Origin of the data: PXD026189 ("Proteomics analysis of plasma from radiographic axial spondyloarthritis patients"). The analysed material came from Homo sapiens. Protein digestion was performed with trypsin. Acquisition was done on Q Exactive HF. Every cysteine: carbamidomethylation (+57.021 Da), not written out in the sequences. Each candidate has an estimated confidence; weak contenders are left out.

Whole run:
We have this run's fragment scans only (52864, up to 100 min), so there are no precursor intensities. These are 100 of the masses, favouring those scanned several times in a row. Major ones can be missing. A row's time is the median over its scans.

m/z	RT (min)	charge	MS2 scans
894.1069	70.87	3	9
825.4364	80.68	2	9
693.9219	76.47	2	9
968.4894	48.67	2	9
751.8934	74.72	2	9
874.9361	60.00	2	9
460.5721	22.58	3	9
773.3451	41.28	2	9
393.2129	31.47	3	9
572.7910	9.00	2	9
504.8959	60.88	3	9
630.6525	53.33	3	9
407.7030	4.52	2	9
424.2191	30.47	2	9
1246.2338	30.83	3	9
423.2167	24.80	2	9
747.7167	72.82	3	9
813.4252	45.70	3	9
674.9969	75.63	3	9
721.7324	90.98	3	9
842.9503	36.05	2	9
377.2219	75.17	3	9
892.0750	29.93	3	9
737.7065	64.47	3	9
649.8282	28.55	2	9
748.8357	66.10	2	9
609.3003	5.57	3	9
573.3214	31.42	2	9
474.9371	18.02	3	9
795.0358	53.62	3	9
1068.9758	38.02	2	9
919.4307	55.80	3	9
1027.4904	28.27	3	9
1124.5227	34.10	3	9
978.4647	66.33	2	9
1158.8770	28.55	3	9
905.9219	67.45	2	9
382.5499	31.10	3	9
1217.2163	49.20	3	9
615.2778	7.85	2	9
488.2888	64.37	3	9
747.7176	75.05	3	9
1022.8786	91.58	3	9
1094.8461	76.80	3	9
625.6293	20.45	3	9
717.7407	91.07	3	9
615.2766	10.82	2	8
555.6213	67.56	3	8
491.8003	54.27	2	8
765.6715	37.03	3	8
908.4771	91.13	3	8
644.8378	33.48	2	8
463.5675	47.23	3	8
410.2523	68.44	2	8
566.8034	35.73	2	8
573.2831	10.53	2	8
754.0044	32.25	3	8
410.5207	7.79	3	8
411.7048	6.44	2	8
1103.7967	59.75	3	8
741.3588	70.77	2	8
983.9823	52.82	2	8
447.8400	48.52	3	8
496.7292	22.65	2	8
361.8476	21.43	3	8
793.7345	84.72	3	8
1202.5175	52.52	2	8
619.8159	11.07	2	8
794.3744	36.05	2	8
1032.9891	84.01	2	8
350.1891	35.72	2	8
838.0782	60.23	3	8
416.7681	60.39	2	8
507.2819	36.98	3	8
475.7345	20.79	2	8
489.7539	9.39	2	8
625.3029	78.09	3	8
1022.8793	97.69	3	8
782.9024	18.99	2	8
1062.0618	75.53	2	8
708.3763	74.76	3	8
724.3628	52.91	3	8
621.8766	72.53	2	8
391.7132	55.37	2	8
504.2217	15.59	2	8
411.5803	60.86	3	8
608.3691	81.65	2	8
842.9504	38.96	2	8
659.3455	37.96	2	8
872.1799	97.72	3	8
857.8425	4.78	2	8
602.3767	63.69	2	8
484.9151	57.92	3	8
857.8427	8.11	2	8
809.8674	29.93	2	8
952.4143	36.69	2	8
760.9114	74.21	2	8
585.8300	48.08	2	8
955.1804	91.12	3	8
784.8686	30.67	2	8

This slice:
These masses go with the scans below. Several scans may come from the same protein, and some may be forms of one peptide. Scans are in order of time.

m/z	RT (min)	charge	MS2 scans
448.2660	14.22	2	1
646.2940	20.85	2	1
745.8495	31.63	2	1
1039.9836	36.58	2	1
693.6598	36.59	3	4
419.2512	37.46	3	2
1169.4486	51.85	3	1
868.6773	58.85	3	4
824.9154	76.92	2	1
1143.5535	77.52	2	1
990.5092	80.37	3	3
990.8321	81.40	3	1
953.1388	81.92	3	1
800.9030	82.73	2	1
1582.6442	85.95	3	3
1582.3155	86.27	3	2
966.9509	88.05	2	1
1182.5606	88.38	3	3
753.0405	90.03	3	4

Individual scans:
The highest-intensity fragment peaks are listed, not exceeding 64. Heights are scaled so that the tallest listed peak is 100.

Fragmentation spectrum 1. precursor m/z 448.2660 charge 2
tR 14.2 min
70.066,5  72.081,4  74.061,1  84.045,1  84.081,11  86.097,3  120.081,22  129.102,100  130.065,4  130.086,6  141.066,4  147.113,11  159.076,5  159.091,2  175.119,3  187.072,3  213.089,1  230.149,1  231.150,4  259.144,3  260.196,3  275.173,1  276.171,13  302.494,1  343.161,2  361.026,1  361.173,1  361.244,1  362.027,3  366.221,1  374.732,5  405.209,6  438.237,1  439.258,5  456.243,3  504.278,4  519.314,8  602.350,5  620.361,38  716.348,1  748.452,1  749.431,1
Peak identities:
y1 147.113
y2 260.196
y3 361.244
y5 519.314
y6 620.361
y7 748.452
y7^2 374.732
b2 276.171
y1-H2O 129.102
y1-NH3 130.086
y6-H2O 602.350
y7-NH3^2 366.221
b2-NH3 259.144
prec-H2O^2 439.258
TG-H2O internal 141.066
TG internal 159.076
KT internal 230.149
TGTT internal 361.173
Imm-T 74.061
Imm-K-NH3 84.081
Imm-L/I 86.097
Imm-F 120.081
Peptide candidates:
1) FKTGTTLK, probability 99%

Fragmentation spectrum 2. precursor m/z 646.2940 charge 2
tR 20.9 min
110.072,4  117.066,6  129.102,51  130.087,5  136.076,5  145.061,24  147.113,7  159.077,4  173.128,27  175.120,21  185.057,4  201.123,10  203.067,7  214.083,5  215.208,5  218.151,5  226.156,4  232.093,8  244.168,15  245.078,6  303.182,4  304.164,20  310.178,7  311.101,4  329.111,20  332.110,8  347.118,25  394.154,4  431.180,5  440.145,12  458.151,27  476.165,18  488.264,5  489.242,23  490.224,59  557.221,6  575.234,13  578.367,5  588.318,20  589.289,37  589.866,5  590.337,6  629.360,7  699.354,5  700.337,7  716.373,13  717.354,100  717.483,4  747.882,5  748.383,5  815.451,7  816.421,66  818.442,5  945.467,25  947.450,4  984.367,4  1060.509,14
Peak identities:
y1 175.120
y2 304.164
y4 490.224
y5 589.289
y6 717.354
y7 816.421
y8 945.467
y9 1060.509
b2 145.061
b3 232.093
b4 347.118
b5 476.165
b6 575.234
y6-NH3 700.337
b3-H2O 214.083
b4-H2O 329.111
b5-H2O 458.151
b6-H2O 557.221
a2 117.066
SD-H2O internal 185.057
SD internal 203.067
DE internal 245.078
SDE internal 332.110
SDEV internal 431.180
Peptide candidates:
1) SGSDEVQVGQ[Deamidated]Q[Deamidated]R, probability 80%
2) SGSDEVQ[Deamidated]VGQQ[Deamidated]R, probability 10%
Localization is not certain.

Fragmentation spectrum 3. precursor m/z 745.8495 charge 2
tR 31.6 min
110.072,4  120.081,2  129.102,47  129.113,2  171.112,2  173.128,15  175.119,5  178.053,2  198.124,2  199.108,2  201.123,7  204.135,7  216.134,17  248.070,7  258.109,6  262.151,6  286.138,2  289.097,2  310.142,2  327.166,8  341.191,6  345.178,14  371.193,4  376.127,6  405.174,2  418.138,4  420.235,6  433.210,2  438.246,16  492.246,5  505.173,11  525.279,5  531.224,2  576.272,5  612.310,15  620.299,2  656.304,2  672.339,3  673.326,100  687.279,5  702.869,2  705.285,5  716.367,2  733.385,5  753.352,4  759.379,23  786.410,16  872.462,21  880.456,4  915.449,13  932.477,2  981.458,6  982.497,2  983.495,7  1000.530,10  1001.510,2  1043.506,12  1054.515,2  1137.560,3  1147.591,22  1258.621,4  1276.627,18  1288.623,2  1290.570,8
Peak identities:
y1 175.119
y2 262.151
y5 576.272
y6 673.326
y7 786.410
y8 915.449
y9 1043.506
y11 1290.570
b2 201.123
b6 705.285
y6-NH3 656.304
b6-H2O 687.279
a2 173.128
QEI internal 371.193
SCQ internal 376.127
CQE internal 418.138
SCQE internal 505.173
CQEI internal 531.224
Imm-R 129.113
Peptide candidates:
1) SISCQEIPGQQ[Deamidated]SR, probability 60%
2) SISCQEIPGQ[Deamidated]QSR, probability 40%
Localization is not certain.

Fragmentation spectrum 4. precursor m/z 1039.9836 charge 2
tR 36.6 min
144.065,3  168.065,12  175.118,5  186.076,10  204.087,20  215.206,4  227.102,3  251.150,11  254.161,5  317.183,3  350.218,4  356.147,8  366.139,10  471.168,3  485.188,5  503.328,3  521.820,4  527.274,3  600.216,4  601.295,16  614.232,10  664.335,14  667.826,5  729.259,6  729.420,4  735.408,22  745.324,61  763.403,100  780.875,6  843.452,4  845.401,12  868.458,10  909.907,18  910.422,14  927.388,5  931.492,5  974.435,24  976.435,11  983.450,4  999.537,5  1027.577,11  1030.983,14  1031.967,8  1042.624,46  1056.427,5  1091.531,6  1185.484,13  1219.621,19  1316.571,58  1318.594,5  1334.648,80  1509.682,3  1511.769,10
Peak identities:
y6 745.324
y11 1316.571
b2 254.161
b4 527.274
b5 664.335
b6 763.403
b8 931.492
b9 1091.531
b10 1219.621
b11 1334.648
b11^2 667.826
b13^2 780.875
b14^2 845.401
b15^2 909.907
b16^2 974.435
a6 735.408
prec-H2O^2 1030.983
PE internal 227.102
LH internal 251.150
LHV internal 350.218
PEE internal 356.147
PEEE internal 485.188
PEEEE internal 614.232
Peptide candidates:
1) RPCLHVPACKDPEEEEL, probability 99%

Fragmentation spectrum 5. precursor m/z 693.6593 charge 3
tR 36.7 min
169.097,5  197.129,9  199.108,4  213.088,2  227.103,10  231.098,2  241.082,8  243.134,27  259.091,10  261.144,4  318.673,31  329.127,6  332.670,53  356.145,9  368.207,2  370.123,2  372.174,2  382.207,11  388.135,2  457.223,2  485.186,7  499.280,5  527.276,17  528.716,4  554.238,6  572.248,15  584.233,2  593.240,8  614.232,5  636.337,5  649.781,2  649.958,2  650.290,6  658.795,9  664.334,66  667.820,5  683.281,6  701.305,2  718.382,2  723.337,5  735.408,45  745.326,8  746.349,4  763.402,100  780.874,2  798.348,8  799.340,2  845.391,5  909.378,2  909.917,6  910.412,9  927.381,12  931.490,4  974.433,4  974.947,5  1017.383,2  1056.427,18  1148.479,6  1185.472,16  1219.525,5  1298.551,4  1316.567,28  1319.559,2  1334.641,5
The same neutral mass as scan 4, at another charge and at about the same time. Recurring here: scan 4's b11, b11^2, b13^2, b14^2, b15^2, b16^2, y6 and y11.
Peak identities:
y2 261.144
y6 745.326
y9 1148.479
y10 1219.525
y11 1316.567
b4 527.276
b5 664.334
b5^2 332.670
b6 763.402
b6^2 382.207
b8 931.490
b11 1334.641
b11^2 667.820
b13^2 780.874
b14^2 845.391
b15^2 909.917
b16^2 974.433
y2-H2O 243.134
y3-H2O 372.174
y11-H2O 1298.551
y11-H2O^2 649.781
a4 499.280
a5 636.337
a6 735.408
PA internal 169.097
VP internal 197.129
PE-CO internal 199.108
DP internal 213.088
PE internal 227.103
EE-CO internal 231.098
EE-H2O internal 241.082
EE internal 259.091
PAC internal 329.127
PEE internal 356.145
EEE-H2O internal 370.123
EEE internal 388.135
PACK internal 457.223
PEEE internal 485.186
PACKD internal 572.248
PEEEE internal 614.232
b15^2 iso1 910.412
Peptide candidates:
1) RPCLHVPACKDPEEEEL, probability 99%

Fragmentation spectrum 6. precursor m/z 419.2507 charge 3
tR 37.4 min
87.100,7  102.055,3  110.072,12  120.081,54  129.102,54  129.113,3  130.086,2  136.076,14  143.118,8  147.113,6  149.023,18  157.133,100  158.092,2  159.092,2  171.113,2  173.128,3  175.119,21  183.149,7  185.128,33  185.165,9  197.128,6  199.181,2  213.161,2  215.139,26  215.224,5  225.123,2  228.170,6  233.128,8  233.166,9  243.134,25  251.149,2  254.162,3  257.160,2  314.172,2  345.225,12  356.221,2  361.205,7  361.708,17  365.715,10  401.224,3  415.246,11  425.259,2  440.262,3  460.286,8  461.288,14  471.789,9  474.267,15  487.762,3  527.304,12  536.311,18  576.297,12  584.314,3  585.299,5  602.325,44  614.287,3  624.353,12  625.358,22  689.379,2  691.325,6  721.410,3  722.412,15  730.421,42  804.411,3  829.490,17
Peak identities:
y1 175.119
y3 345.225
y4 474.267
y5 602.325
y6 730.421
y6^2 365.715
y7 829.490
y7^2 415.246
y8^2 471.789
y9^2 536.311
b2 185.128
b3 314.172
y1-NH3 158.092
y5-H2O 584.314
y5-NH3 585.299
y9-H2O^2 527.304
a2 157.133
GL-CO internal 143.118
GL internal 171.113
LV-CO internal 185.165
LV internal 213.161
LE-CO internal 215.139
LE-H2O internal 225.123
VK internal 228.170
LE internal 243.134
KQ internal 257.160
LEL internal 356.221
Imm-E 102.055
Imm-R 129.113
Peptide candidates:
1) ALELVKQEGLR, probability 99%

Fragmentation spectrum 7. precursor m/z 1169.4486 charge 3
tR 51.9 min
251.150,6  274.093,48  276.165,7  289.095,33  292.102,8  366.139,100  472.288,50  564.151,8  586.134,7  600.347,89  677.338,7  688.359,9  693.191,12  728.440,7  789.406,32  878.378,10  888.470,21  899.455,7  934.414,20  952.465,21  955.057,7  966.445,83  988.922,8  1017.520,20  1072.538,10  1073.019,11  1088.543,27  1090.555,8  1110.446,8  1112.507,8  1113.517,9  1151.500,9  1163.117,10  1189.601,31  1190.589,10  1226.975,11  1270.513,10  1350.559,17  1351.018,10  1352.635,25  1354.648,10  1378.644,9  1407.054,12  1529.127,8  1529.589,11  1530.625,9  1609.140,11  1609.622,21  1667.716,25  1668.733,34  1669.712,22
Peak identities:
y2 276.165
y5 600.347
y6 728.440
y7 888.470
y8 1017.520
y9 1088.543
y10 1189.601
y21^2 1351.018
y24^2 1529.589
y25^2 1609.622
b2 289.095
b4 564.151
b5 693.191
Peptide candidates:
1) CQCDELCSYYQSCCTDYTAECKPQVTR + an aluminium ion in place of three protons (+23.958 Da) (site open), probability 40%

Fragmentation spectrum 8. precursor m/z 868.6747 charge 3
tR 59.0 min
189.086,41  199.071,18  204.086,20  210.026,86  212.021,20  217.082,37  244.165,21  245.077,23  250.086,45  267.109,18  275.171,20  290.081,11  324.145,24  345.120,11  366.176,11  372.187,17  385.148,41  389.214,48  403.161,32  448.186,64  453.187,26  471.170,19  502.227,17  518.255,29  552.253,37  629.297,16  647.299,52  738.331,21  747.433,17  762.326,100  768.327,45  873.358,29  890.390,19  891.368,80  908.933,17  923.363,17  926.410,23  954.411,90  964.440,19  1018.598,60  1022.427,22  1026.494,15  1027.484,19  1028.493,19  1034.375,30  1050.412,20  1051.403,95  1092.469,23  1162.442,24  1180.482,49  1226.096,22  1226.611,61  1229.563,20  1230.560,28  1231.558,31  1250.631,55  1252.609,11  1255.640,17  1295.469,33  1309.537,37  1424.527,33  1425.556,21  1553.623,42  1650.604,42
Peak identities:
y2 275.171
y3 389.214
y4 518.255
y5 647.299
y6 762.326
y7 891.368
y8 1051.403
y10 1295.469
y13 1650.604
b2 217.082
b3 403.161
b4 502.227
b6 768.327
b7 954.411
b10 1309.537
b12 1553.623
y3-NH3 372.187
y7-H2O 873.358
y8-NH3 1034.375
b2-H2O 199.071
b3-H2O 385.148
a2 189.086
a7 926.410
ED internal 245.077
EH internal 267.109
EC internal 290.081
HW internal 324.145
VEH internal 366.176
EHW internal 453.187
PEED internal 471.170
WVEH internal 552.253
Peptide candidates:
1) DTWVEHWPEEDECQ[Deamidated]DEENQK, probability 98%

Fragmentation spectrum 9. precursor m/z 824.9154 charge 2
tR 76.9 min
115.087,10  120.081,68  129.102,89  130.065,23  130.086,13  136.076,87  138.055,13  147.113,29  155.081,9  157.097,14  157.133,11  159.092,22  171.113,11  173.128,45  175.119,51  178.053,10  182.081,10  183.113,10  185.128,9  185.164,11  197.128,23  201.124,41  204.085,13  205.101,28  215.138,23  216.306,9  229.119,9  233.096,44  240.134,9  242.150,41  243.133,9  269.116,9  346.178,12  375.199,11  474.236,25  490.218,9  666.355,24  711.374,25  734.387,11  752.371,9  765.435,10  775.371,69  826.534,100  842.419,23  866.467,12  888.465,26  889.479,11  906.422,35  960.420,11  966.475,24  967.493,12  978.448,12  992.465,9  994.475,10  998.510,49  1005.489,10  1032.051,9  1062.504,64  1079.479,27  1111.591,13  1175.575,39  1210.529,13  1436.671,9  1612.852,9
Peak identities:
y1 175.119
y6 775.371
y7 906.422
y8 1005.489
y9 1062.504
y10 1175.575
b2 233.096
b3 346.178
b4 474.236
y6-CH4SO 711.374
y7-CH4SO 842.419
y9-CH4SO 998.510
y10-CH4SO 1111.591
a2 205.101
Peptide candidates:
1) TMLQIGVMPM[Oxidation]LNER, probability 98%

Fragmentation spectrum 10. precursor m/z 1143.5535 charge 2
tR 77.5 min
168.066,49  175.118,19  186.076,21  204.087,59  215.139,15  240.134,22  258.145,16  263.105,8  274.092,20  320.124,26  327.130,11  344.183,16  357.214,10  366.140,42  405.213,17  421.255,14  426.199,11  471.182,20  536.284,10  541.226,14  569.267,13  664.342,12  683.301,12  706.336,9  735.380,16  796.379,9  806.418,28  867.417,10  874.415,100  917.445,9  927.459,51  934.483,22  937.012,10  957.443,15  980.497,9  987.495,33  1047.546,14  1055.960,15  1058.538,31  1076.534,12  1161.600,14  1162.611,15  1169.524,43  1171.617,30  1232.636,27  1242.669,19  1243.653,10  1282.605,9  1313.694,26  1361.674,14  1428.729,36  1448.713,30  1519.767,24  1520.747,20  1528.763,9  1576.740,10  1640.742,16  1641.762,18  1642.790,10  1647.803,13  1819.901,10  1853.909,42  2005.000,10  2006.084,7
Peak identities:
y1 175.118
y5 569.267
y6 706.336
y8 874.415
y9 987.495
y10 1058.538
y11 1171.617
y12 1242.669
y13 1313.694
y14 1428.729
y18 1853.909
y18^2 927.459
b2 263.105
b3 320.124
b13-NH3 1282.605
PDN internal 327.130
PDNV internal 426.199
PDNVD internal 541.226
Peptide candidates:
1) FDGIPDNVDAALALPAHSYSGR, probability 90%

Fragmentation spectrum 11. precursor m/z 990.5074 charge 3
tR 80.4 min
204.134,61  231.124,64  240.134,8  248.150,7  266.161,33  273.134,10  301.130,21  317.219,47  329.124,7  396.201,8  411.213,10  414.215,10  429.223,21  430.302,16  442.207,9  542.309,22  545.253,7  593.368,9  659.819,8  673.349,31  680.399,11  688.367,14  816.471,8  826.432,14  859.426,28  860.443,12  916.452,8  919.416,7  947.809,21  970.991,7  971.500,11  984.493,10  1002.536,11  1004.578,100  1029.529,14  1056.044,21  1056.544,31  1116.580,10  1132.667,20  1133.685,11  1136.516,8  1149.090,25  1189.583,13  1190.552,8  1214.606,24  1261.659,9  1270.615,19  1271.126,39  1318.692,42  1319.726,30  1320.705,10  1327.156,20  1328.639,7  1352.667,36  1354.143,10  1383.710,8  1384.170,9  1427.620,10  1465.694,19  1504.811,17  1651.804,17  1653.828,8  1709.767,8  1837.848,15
Peak identities:
y2 204.134
y3 317.219
y4 430.302
y5 593.368
y6 680.399
y9 1004.578
y10 1132.667
y13 1504.811
y14^2 826.432
y17^2 970.991
y19^2 1056.044
y20^2 1149.090
y21^2 1214.606
y22^2 1271.126
y23^2 1352.667
y24^3 947.809
b2 266.161
b3 429.223
b4 542.309
b5 673.349
b6 859.426
b7 916.452
b8 1029.529
b9 1116.580
b11^2 659.819
b12 1465.694
b13 1651.804
b15 1837.848
b15^2 919.416
b21^2 1270.615
b22^2 1327.156
b23^2 1383.710
b2-H2O 248.150
b3-H2O 411.213
prec-H2O^3 984.493
HY-CO internal 273.134
HY internal 301.130
HYL internal 414.215
HYLM internal 545.253
PNLSYI internal 688.367
y17^2 iso1 971.500
y19^2 iso1 1056.544
Peptide candidates:
1) KHYLMWGLSSDFWGEKPNLSYIIGK, probability 99%

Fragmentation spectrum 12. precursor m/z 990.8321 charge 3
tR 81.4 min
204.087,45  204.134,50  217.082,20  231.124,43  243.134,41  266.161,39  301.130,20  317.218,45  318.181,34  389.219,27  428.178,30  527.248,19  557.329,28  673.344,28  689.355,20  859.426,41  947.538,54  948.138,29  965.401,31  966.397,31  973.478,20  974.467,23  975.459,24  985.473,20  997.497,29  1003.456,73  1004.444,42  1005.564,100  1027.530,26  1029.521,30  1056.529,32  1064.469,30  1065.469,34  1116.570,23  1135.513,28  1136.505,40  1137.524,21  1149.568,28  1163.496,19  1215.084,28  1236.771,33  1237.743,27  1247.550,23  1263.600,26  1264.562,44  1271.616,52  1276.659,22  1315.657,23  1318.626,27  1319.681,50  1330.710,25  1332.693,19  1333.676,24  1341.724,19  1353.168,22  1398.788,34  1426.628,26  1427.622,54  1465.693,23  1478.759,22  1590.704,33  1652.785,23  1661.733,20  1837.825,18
Relative to scan 11, this peptide measures about 0.97 Da heavier. Recurring here: that scan's b5, b6, b8, b9, b12, b15, y2 and y3. Shifted by that mass, divided by the ion's charge: that scan's y9 to 1005.564, y19^2 to 1056.529, y20^2 to 1149.568, y21^2 to 1215.084, y22^2 to 1271.616.
Peak identities:
y2 204.134
y3 317.218
y9 1005.564
y19^2 1056.529
y20^2 1149.568
y21^2 1215.084
y22^2 1271.616
y23^2 1353.168
y24^3 948.138
b2 266.161
b5 673.344
b6 859.426
b8 1029.521
b9 1116.570
b11 1318.626
b12 1465.693
b15 1837.825
b16-H2O^2 974.467
b19-NH3^2 1137.524
Peptide candidates:
1) KHYLMWGLSSDFWGEKPN[Deamidated]LSYIIGK, probability 90%

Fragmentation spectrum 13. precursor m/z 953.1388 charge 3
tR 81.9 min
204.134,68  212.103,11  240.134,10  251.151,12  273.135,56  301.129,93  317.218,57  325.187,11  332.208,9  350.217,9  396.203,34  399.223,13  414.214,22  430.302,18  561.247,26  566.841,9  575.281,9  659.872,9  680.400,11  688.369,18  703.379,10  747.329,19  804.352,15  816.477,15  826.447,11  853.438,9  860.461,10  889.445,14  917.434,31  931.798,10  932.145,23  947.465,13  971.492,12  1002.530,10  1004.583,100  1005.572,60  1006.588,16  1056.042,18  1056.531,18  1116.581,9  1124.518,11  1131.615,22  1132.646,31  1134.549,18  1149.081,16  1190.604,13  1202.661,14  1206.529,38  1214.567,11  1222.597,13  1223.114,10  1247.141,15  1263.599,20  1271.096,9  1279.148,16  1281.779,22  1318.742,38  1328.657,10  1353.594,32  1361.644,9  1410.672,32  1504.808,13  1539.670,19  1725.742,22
Relative to scan 11, the neutral mass is about 112.11 Da lighter. Recurring here: that scan's y3, y4, y6, y9, y13, y14^2, y19^2 and y20^2. Shifted by that mass: that scan's b5 to 561.247 (b4 here), b6 to 747.329 (b5 here), b7 to 804.352 (b6 here), b8 to 917.434 (b7 here), b12 to 1353.594 (b11 here).
Peak identities:
y2 204.134
y3 317.218
y4 430.302
y6 680.400
y9 1004.583
y10^2 566.841
y12 1318.742
y12^2 659.872
y13 1504.808
y14^2 826.447
y19^2 1056.042
y20^2 1149.081
y21^2 1222.597
y22^2 1279.148
b2 301.129
b3 414.214
b4 561.247
b5 747.329
b6 804.352
b7 917.434
b10 1206.529
b11 1353.594
b12 1539.670
b14 1725.742
b20^2 1214.567
b21^2 1271.096
y21-CH4SO^2 1190.604
y22-CH4SO^2 1247.141
b3-H2O 396.203
b7-CH4SO 853.438
b19-NH3^2 1124.518
a2 273.135
a7 889.445
prec-NH3^3 947.465
PN internal 212.103
PNL internal 325.187
PNLSY internal 575.281
PNLSYI internal 688.369
Peptide candidates:
1) HYLM[Oxidation]WGLSSDFWGEKPNLSYIIGK, probability 99%

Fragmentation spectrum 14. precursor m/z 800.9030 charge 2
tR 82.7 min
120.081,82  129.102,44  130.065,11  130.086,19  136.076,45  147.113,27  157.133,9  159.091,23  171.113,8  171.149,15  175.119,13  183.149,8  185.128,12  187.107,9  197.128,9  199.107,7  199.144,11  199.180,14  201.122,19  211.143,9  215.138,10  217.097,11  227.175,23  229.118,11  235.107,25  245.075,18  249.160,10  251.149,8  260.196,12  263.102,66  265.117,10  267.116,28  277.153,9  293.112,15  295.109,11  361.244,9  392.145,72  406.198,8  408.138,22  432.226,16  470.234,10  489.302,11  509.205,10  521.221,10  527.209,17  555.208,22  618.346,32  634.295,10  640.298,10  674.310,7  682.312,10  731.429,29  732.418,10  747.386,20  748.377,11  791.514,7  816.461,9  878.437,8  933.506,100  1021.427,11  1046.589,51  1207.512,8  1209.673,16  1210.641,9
Peak identities:
y1 147.113
y2 260.196
y3 361.244
y4 489.302
y5 618.346
y6 731.429
y8 933.506
y9 1046.589
b2 263.102
b3 392.145
b4 555.208
y1-H2O 129.102
y1-NH3 130.086
a2 235.107
AI-CO internal 157.133
AI internal 185.128
TI-H2O internal 197.128
TI internal 215.138
DE internal 245.075
YI-CO internal 249.160
EY-CO internal 265.117
YI internal 277.153
EY internal 293.112
EYI internal 406.198
DEY internal 408.138
DEYI internal 521.221
Imm-F 120.081
Imm-Y 136.076
Peptide candidates:
1) FDEYIMAIEQTIK, probability 99%

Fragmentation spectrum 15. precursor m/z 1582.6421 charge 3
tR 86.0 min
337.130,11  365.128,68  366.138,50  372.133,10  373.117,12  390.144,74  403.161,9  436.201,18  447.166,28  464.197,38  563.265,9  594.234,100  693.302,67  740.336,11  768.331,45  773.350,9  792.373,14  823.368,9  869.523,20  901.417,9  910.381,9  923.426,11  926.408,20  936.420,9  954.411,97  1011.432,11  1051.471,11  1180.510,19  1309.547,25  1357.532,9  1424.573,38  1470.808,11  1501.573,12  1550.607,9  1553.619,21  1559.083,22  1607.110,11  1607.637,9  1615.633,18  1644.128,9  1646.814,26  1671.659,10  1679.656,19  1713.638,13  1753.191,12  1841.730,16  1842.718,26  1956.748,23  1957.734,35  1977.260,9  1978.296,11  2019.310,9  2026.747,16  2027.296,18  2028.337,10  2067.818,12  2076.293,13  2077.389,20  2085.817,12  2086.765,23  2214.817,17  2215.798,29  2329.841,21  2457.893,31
Peak identities:
y3 390.144
y4 447.166
y5 594.234
y6 693.302
y7 792.373
y8 923.426
b3 403.161
b6 768.331
b7 954.411
b8 1051.471
b9 1180.510
b10 1309.547
b11 1424.573
b12 1553.619
b13 1713.638
b14 1842.718
b15 1957.734
b16 2086.765
b17 2215.798
b18 2329.841
b19 2457.893
b21^2 1357.532
b23^2 1501.573
b24^2 1559.083
b25^2 1615.633
b26^2 1644.128
b27^2 1679.656
b28^2 1753.191
b32^2 1977.260
y3-H2O 372.133
y3-NH3 373.117
b25-NH3^2 1607.110
b34-NH3^2 2067.818
a6 740.336
FGC internal 365.128
VFGC internal 464.197
Peptide candidates:
1) DTWVEHWPEEDECQ[Deamidated]DEENQKQCQDLGAFTESMVVFGCPN picked at isotope +1, probability 90%

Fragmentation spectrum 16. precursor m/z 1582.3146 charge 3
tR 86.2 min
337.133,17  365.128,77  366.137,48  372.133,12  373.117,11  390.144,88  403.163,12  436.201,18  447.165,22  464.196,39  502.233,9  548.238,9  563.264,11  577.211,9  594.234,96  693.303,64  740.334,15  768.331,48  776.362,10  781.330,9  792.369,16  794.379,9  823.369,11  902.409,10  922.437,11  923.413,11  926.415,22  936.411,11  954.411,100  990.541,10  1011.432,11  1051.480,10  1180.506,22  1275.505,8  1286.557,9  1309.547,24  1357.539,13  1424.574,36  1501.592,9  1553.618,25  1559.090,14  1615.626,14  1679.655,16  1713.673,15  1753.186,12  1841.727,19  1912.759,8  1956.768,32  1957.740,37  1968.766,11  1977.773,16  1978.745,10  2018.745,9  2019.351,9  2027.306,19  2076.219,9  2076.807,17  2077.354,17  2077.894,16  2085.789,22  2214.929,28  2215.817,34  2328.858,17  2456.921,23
Peak identities:
y3 390.144
y4 447.165
y5 594.234
y6 693.303
y7 792.369
y8 923.413
b3 403.163
b4 502.233
b6 768.331
b7 954.411
b9 1180.506
b10 1309.547
b11 1424.574
b12 1553.618
b14 1841.727
b16 2085.789
b18 2328.858
b19 2456.921
b21^2 1357.539
b23^2 1501.592
b24^2 1559.090
b25^2 1615.626
b27^2 1679.655
b28^2 1753.186
y3-H2O 372.133
y3-NH3 373.117
y5-NH3 577.211
b7-H2O 936.411
b32-NH3^2 1968.766
a6 740.334
a7 926.415
FGC internal 365.128
VFGC internal 464.196
Peptide candidates:
1) DTWVEHWPEEDECQDEENQKQ[Deamidated]CQDLGAFTESMVVFGCPN, probability 40%
2) DTWVEHWPEEDECQDEENQKQCQ[Deamidated]DLGAFTESMVVFGCPN, probability 35%
3) DTWVEHWPEEDECQDEENQ[Deamidated]KQCQDLGAFTESMVVFGCPN, probability 10%
Localization is not certain.

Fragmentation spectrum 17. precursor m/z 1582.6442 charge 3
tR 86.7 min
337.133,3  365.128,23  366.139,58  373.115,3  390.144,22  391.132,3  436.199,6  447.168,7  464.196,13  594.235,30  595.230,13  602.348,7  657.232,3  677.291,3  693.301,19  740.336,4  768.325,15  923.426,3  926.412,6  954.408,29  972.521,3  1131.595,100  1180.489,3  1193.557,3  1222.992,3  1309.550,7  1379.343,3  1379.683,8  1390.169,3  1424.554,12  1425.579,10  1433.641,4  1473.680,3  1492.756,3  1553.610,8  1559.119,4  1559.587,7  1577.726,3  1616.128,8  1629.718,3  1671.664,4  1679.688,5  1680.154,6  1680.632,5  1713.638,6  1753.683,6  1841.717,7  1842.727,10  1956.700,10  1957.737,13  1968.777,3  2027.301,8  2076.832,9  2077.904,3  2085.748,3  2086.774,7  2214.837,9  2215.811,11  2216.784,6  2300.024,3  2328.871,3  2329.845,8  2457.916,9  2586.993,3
Peak identities:
y3 390.144
y4 447.168
y5 594.235
y6 693.301
y8 923.426
b6 768.325
b7 954.408
b9 1180.489
b10 1309.550
b11 1424.554
b12 1553.610
b13 1713.638
b14 1842.727
b15 1957.737
b16 2086.774
b17 2215.811
b18 2329.845
b19 2457.916
b24^2 1559.587
b25^2 1616.128
b27^2 1680.154
b28^2 1753.683
b33^2 2027.301
b34^2 2076.832
y3-NH3 373.115
b27-NH3^2 1671.664
b32-H2O^2 1968.777
a6 740.336
a7 926.412
FGC internal 365.128
VFGC internal 464.196
Peptide candidates:
1) DTWVEHWPEEDECQ[Deamidated]DEENQKQ[Deamidated]CQDLGAFTESMVVFGCPN, probability 20%
2) DTWVEHWPEEDECQ[Deamidated]DEENQKQCQ[Deamidated]DLGAFTESMVVFGCPN, probability 15%
3) DTWVEHWPEEDECQ[Deamidated]DEENQ[Deamidated]KQCQDLGAFTESMVVFGCPN, probability 10%
4) DTWVEHWPEEDECQDEEN[Deamidated]QKQ[Deamidated]CQDLGAFTESMVVFGCPN, probability 10%
Localization is not certain.

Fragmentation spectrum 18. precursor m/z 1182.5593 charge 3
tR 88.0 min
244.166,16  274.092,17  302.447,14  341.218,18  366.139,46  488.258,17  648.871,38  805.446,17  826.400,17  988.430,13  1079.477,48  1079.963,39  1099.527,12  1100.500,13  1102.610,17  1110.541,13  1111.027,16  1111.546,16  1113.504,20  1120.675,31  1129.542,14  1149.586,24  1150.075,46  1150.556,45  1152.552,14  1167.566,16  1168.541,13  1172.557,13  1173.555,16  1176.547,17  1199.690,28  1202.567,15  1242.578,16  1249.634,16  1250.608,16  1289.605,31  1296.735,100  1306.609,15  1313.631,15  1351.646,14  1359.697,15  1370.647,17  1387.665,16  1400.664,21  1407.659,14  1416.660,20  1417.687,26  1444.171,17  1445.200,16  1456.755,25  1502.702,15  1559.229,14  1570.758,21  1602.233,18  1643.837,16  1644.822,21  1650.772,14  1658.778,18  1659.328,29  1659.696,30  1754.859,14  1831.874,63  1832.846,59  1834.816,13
Peak identities:
y4 488.258
y11 1202.567
y12 1289.605
y13 1417.687
y20^2 1110.541
y24^2 1370.647
y25^2 1444.171
y27^2 1559.229
b3 341.218
y13-NH3 1400.664
y29-NH3^2 1650.772
prec-NH3^3 1176.547
Peptide candidates:
1) VQLSN[Deamidated]DFDEYIM[Oxidation]AIEQTIKSGSDEVQVGQQR picked at isotope +1, probability 45%
2) VQ[Deamidated]LSNDFDEYIM[Oxidation]AIEQTIKSGSDEVQVGQQR picked at isotope +1, probability 25%
3) VQLSN[Deamidated]DFDEYIM[Oxidation]AIEQ[Deamidated]TIKSGSDEVQVGQQR, probability 5%
4) VQ[Deamidated]LSN[Deamidated]DFDEYIM[Oxidation]AIEQTIKSGSDEVQVGQQR, probability 5%

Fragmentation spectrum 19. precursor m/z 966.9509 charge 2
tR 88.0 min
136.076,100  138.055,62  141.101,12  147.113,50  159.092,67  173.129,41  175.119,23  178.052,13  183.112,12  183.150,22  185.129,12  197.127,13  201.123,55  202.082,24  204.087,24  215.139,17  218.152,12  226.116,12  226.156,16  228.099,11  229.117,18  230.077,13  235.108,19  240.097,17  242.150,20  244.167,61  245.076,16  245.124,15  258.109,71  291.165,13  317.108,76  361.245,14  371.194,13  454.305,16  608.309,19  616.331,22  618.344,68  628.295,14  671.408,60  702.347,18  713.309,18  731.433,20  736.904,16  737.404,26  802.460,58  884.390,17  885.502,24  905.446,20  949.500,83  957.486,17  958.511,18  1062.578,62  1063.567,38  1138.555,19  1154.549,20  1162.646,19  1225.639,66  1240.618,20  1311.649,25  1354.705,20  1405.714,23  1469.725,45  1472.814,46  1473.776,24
Compared with scan 14, the neutral mass is about 332.10 Da heavier. Recurring here: scan 14's y1, y3, y5 and y6.
Peak identities:
y1 147.113
y3 361.245
y5 618.344
y6 731.433
y7 802.460
y8 949.500
y9 1062.578
y10 1225.639
y11 1354.705
y12 1469.725
b2 202.082
b3 317.108
y8-CH4SO 885.502
y12-CH4SO 1405.714
IEQ internal 371.194
Imm-Y 136.076
Peptide candidates:
1) SNDFDEYIM[Oxidation]AIEQTIK, probability 99%

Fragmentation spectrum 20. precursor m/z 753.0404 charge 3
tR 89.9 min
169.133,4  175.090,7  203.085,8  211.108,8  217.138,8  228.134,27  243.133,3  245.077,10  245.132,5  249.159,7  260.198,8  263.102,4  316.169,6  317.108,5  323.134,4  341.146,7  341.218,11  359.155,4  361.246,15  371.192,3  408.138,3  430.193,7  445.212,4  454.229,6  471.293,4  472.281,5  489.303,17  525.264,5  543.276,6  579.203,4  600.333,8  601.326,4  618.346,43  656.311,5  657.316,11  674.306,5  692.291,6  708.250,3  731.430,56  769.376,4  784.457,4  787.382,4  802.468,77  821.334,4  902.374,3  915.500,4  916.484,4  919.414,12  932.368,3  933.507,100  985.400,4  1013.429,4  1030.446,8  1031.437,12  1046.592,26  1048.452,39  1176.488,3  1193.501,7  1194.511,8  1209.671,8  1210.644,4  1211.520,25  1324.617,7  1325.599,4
Relative to scan 14, the neutral mass is about 656.31 Da heavier. Recurring here: scan 14's y2, y3, y4, y5, y6, y8 and y9. Moved by the same mass: scan 14's b2 to 919.414 (b8 here), b3 to 1048.452 (b9 here), b4 to 1211.520 (b10 here).
Peak identities:
y2 260.198
y3 361.246
y4 489.303
y5 618.346
y6 731.430
y7 802.468
y8 933.507
y9 1046.592
b2 228.134
b3 341.218
b6 657.316
b8 919.414
b9 1048.452
b10 1211.520
b11 1324.617
y4-H2O 471.293
y4-NH3 472.281
y5-H2O 600.333
y7-H2O 784.457
y8-H2O 915.500
y8-NH3 916.484
b2-NH3 211.108
b5-NH3 525.264
b9-H2O 1030.446
b9-NH3 1031.437
b10-H2O 1193.501
MA-CO internal 175.090
MA internal 203.085
IM-CO internal 217.138
IE internal 243.133
DE internal 245.077
IM internal 245.132
DF internal 263.102
IMA internal 316.169
SND internal 317.108
EQT-H2O internal 341.146
EQT internal 359.155
IEQ internal 371.192
DEY internal 408.138
LSND internal 430.193
MAIE internal 445.212
b10-H2O iso1 1194.511
Peptide candidates:
1) VQLSNDFDEYIMAIEQTIK, probability 99%

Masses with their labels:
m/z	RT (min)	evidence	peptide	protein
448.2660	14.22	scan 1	FKTGTTLK	C4BPA
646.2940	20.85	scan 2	SGSDEVQVGQ[Deamidated]Q[Deamidated]R (site uncertain)	C3
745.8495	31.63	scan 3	SISCQEIPGQQ[Deamidated]SR (site uncertain)	CFP
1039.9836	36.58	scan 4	RPCLHVPACKDPEEEEL	CFP
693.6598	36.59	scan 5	RPCLHVPACKDPEEEEL	CFP
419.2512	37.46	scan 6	ALELVKQEGLR	PLTP
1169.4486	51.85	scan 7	CQCDELCSYYQSCCTDYTAECKPQVTR plus an aluminium ion in place of three protons (+23.958 Da), site not determined (only a guess)	VTN, if the peptide is right
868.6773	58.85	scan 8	DTWVEHWPEEDECQ[Deamidated]DEENQK	C3
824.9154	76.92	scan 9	TMLQIGVMPM[Oxidation]LNER	PLTP
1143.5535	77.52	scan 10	FDGIPDNVDAALALPAHSYSGR	VTN
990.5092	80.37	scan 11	KHYLMWGLSSDFWGEKPNLSYIIGK	C3
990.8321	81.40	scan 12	KHYLMWGLSSDFWGEKPN[Deamidated]LSYIIGK	C3
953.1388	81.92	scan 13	HYLM[Oxidation]WGLSSDFWGEKPNLSYIIGK	C3
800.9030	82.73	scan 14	FDEYIMAIEQTIK	C3
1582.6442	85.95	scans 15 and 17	DTWVEHWPEEDECQ[Deamidated]DEENQKQCQDLGAFTESMVVFGCPN picked at isotope +1	C3
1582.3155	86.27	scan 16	DTWVEHWPEEDECQDEENQKQ[Deamidated]CQDLGAFTESMVVFGCPN (site uncertain)	C3
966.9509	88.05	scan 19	SNDFDEYIM[Oxidation]AIEQTIK	C3
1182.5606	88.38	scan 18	VQLSN[Deamidated]DFDEYIM[Oxidation]AIEQTIKSGSDEVQVGQQR picked at isotope +1 (only a guess)	C3, if the peptide is right
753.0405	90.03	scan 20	VQLSNDFDEYIMAIEQTIK	C3

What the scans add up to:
- Scans 2, 8, 11, 12, 13, 14, 15, 16, 19 and 20: 8 peptides of Complement C3 (C3, P01024). These scans cover residues 1552-1582 and 1600-1663 of its 1663 residues. Scans 17 and 18 may belong here too.
- Scans 3, 4 and 5: 2 peptides of Properdin (CFP, P27918). These scans cover residues 334-346 and 453-469 of its 469 residues.
- Scans 6 and 9: 2 peptides of Phospholipid transfer protein (PLTP, P55058). These scans cover residues 30-40 and 416-429 of its 493 residues.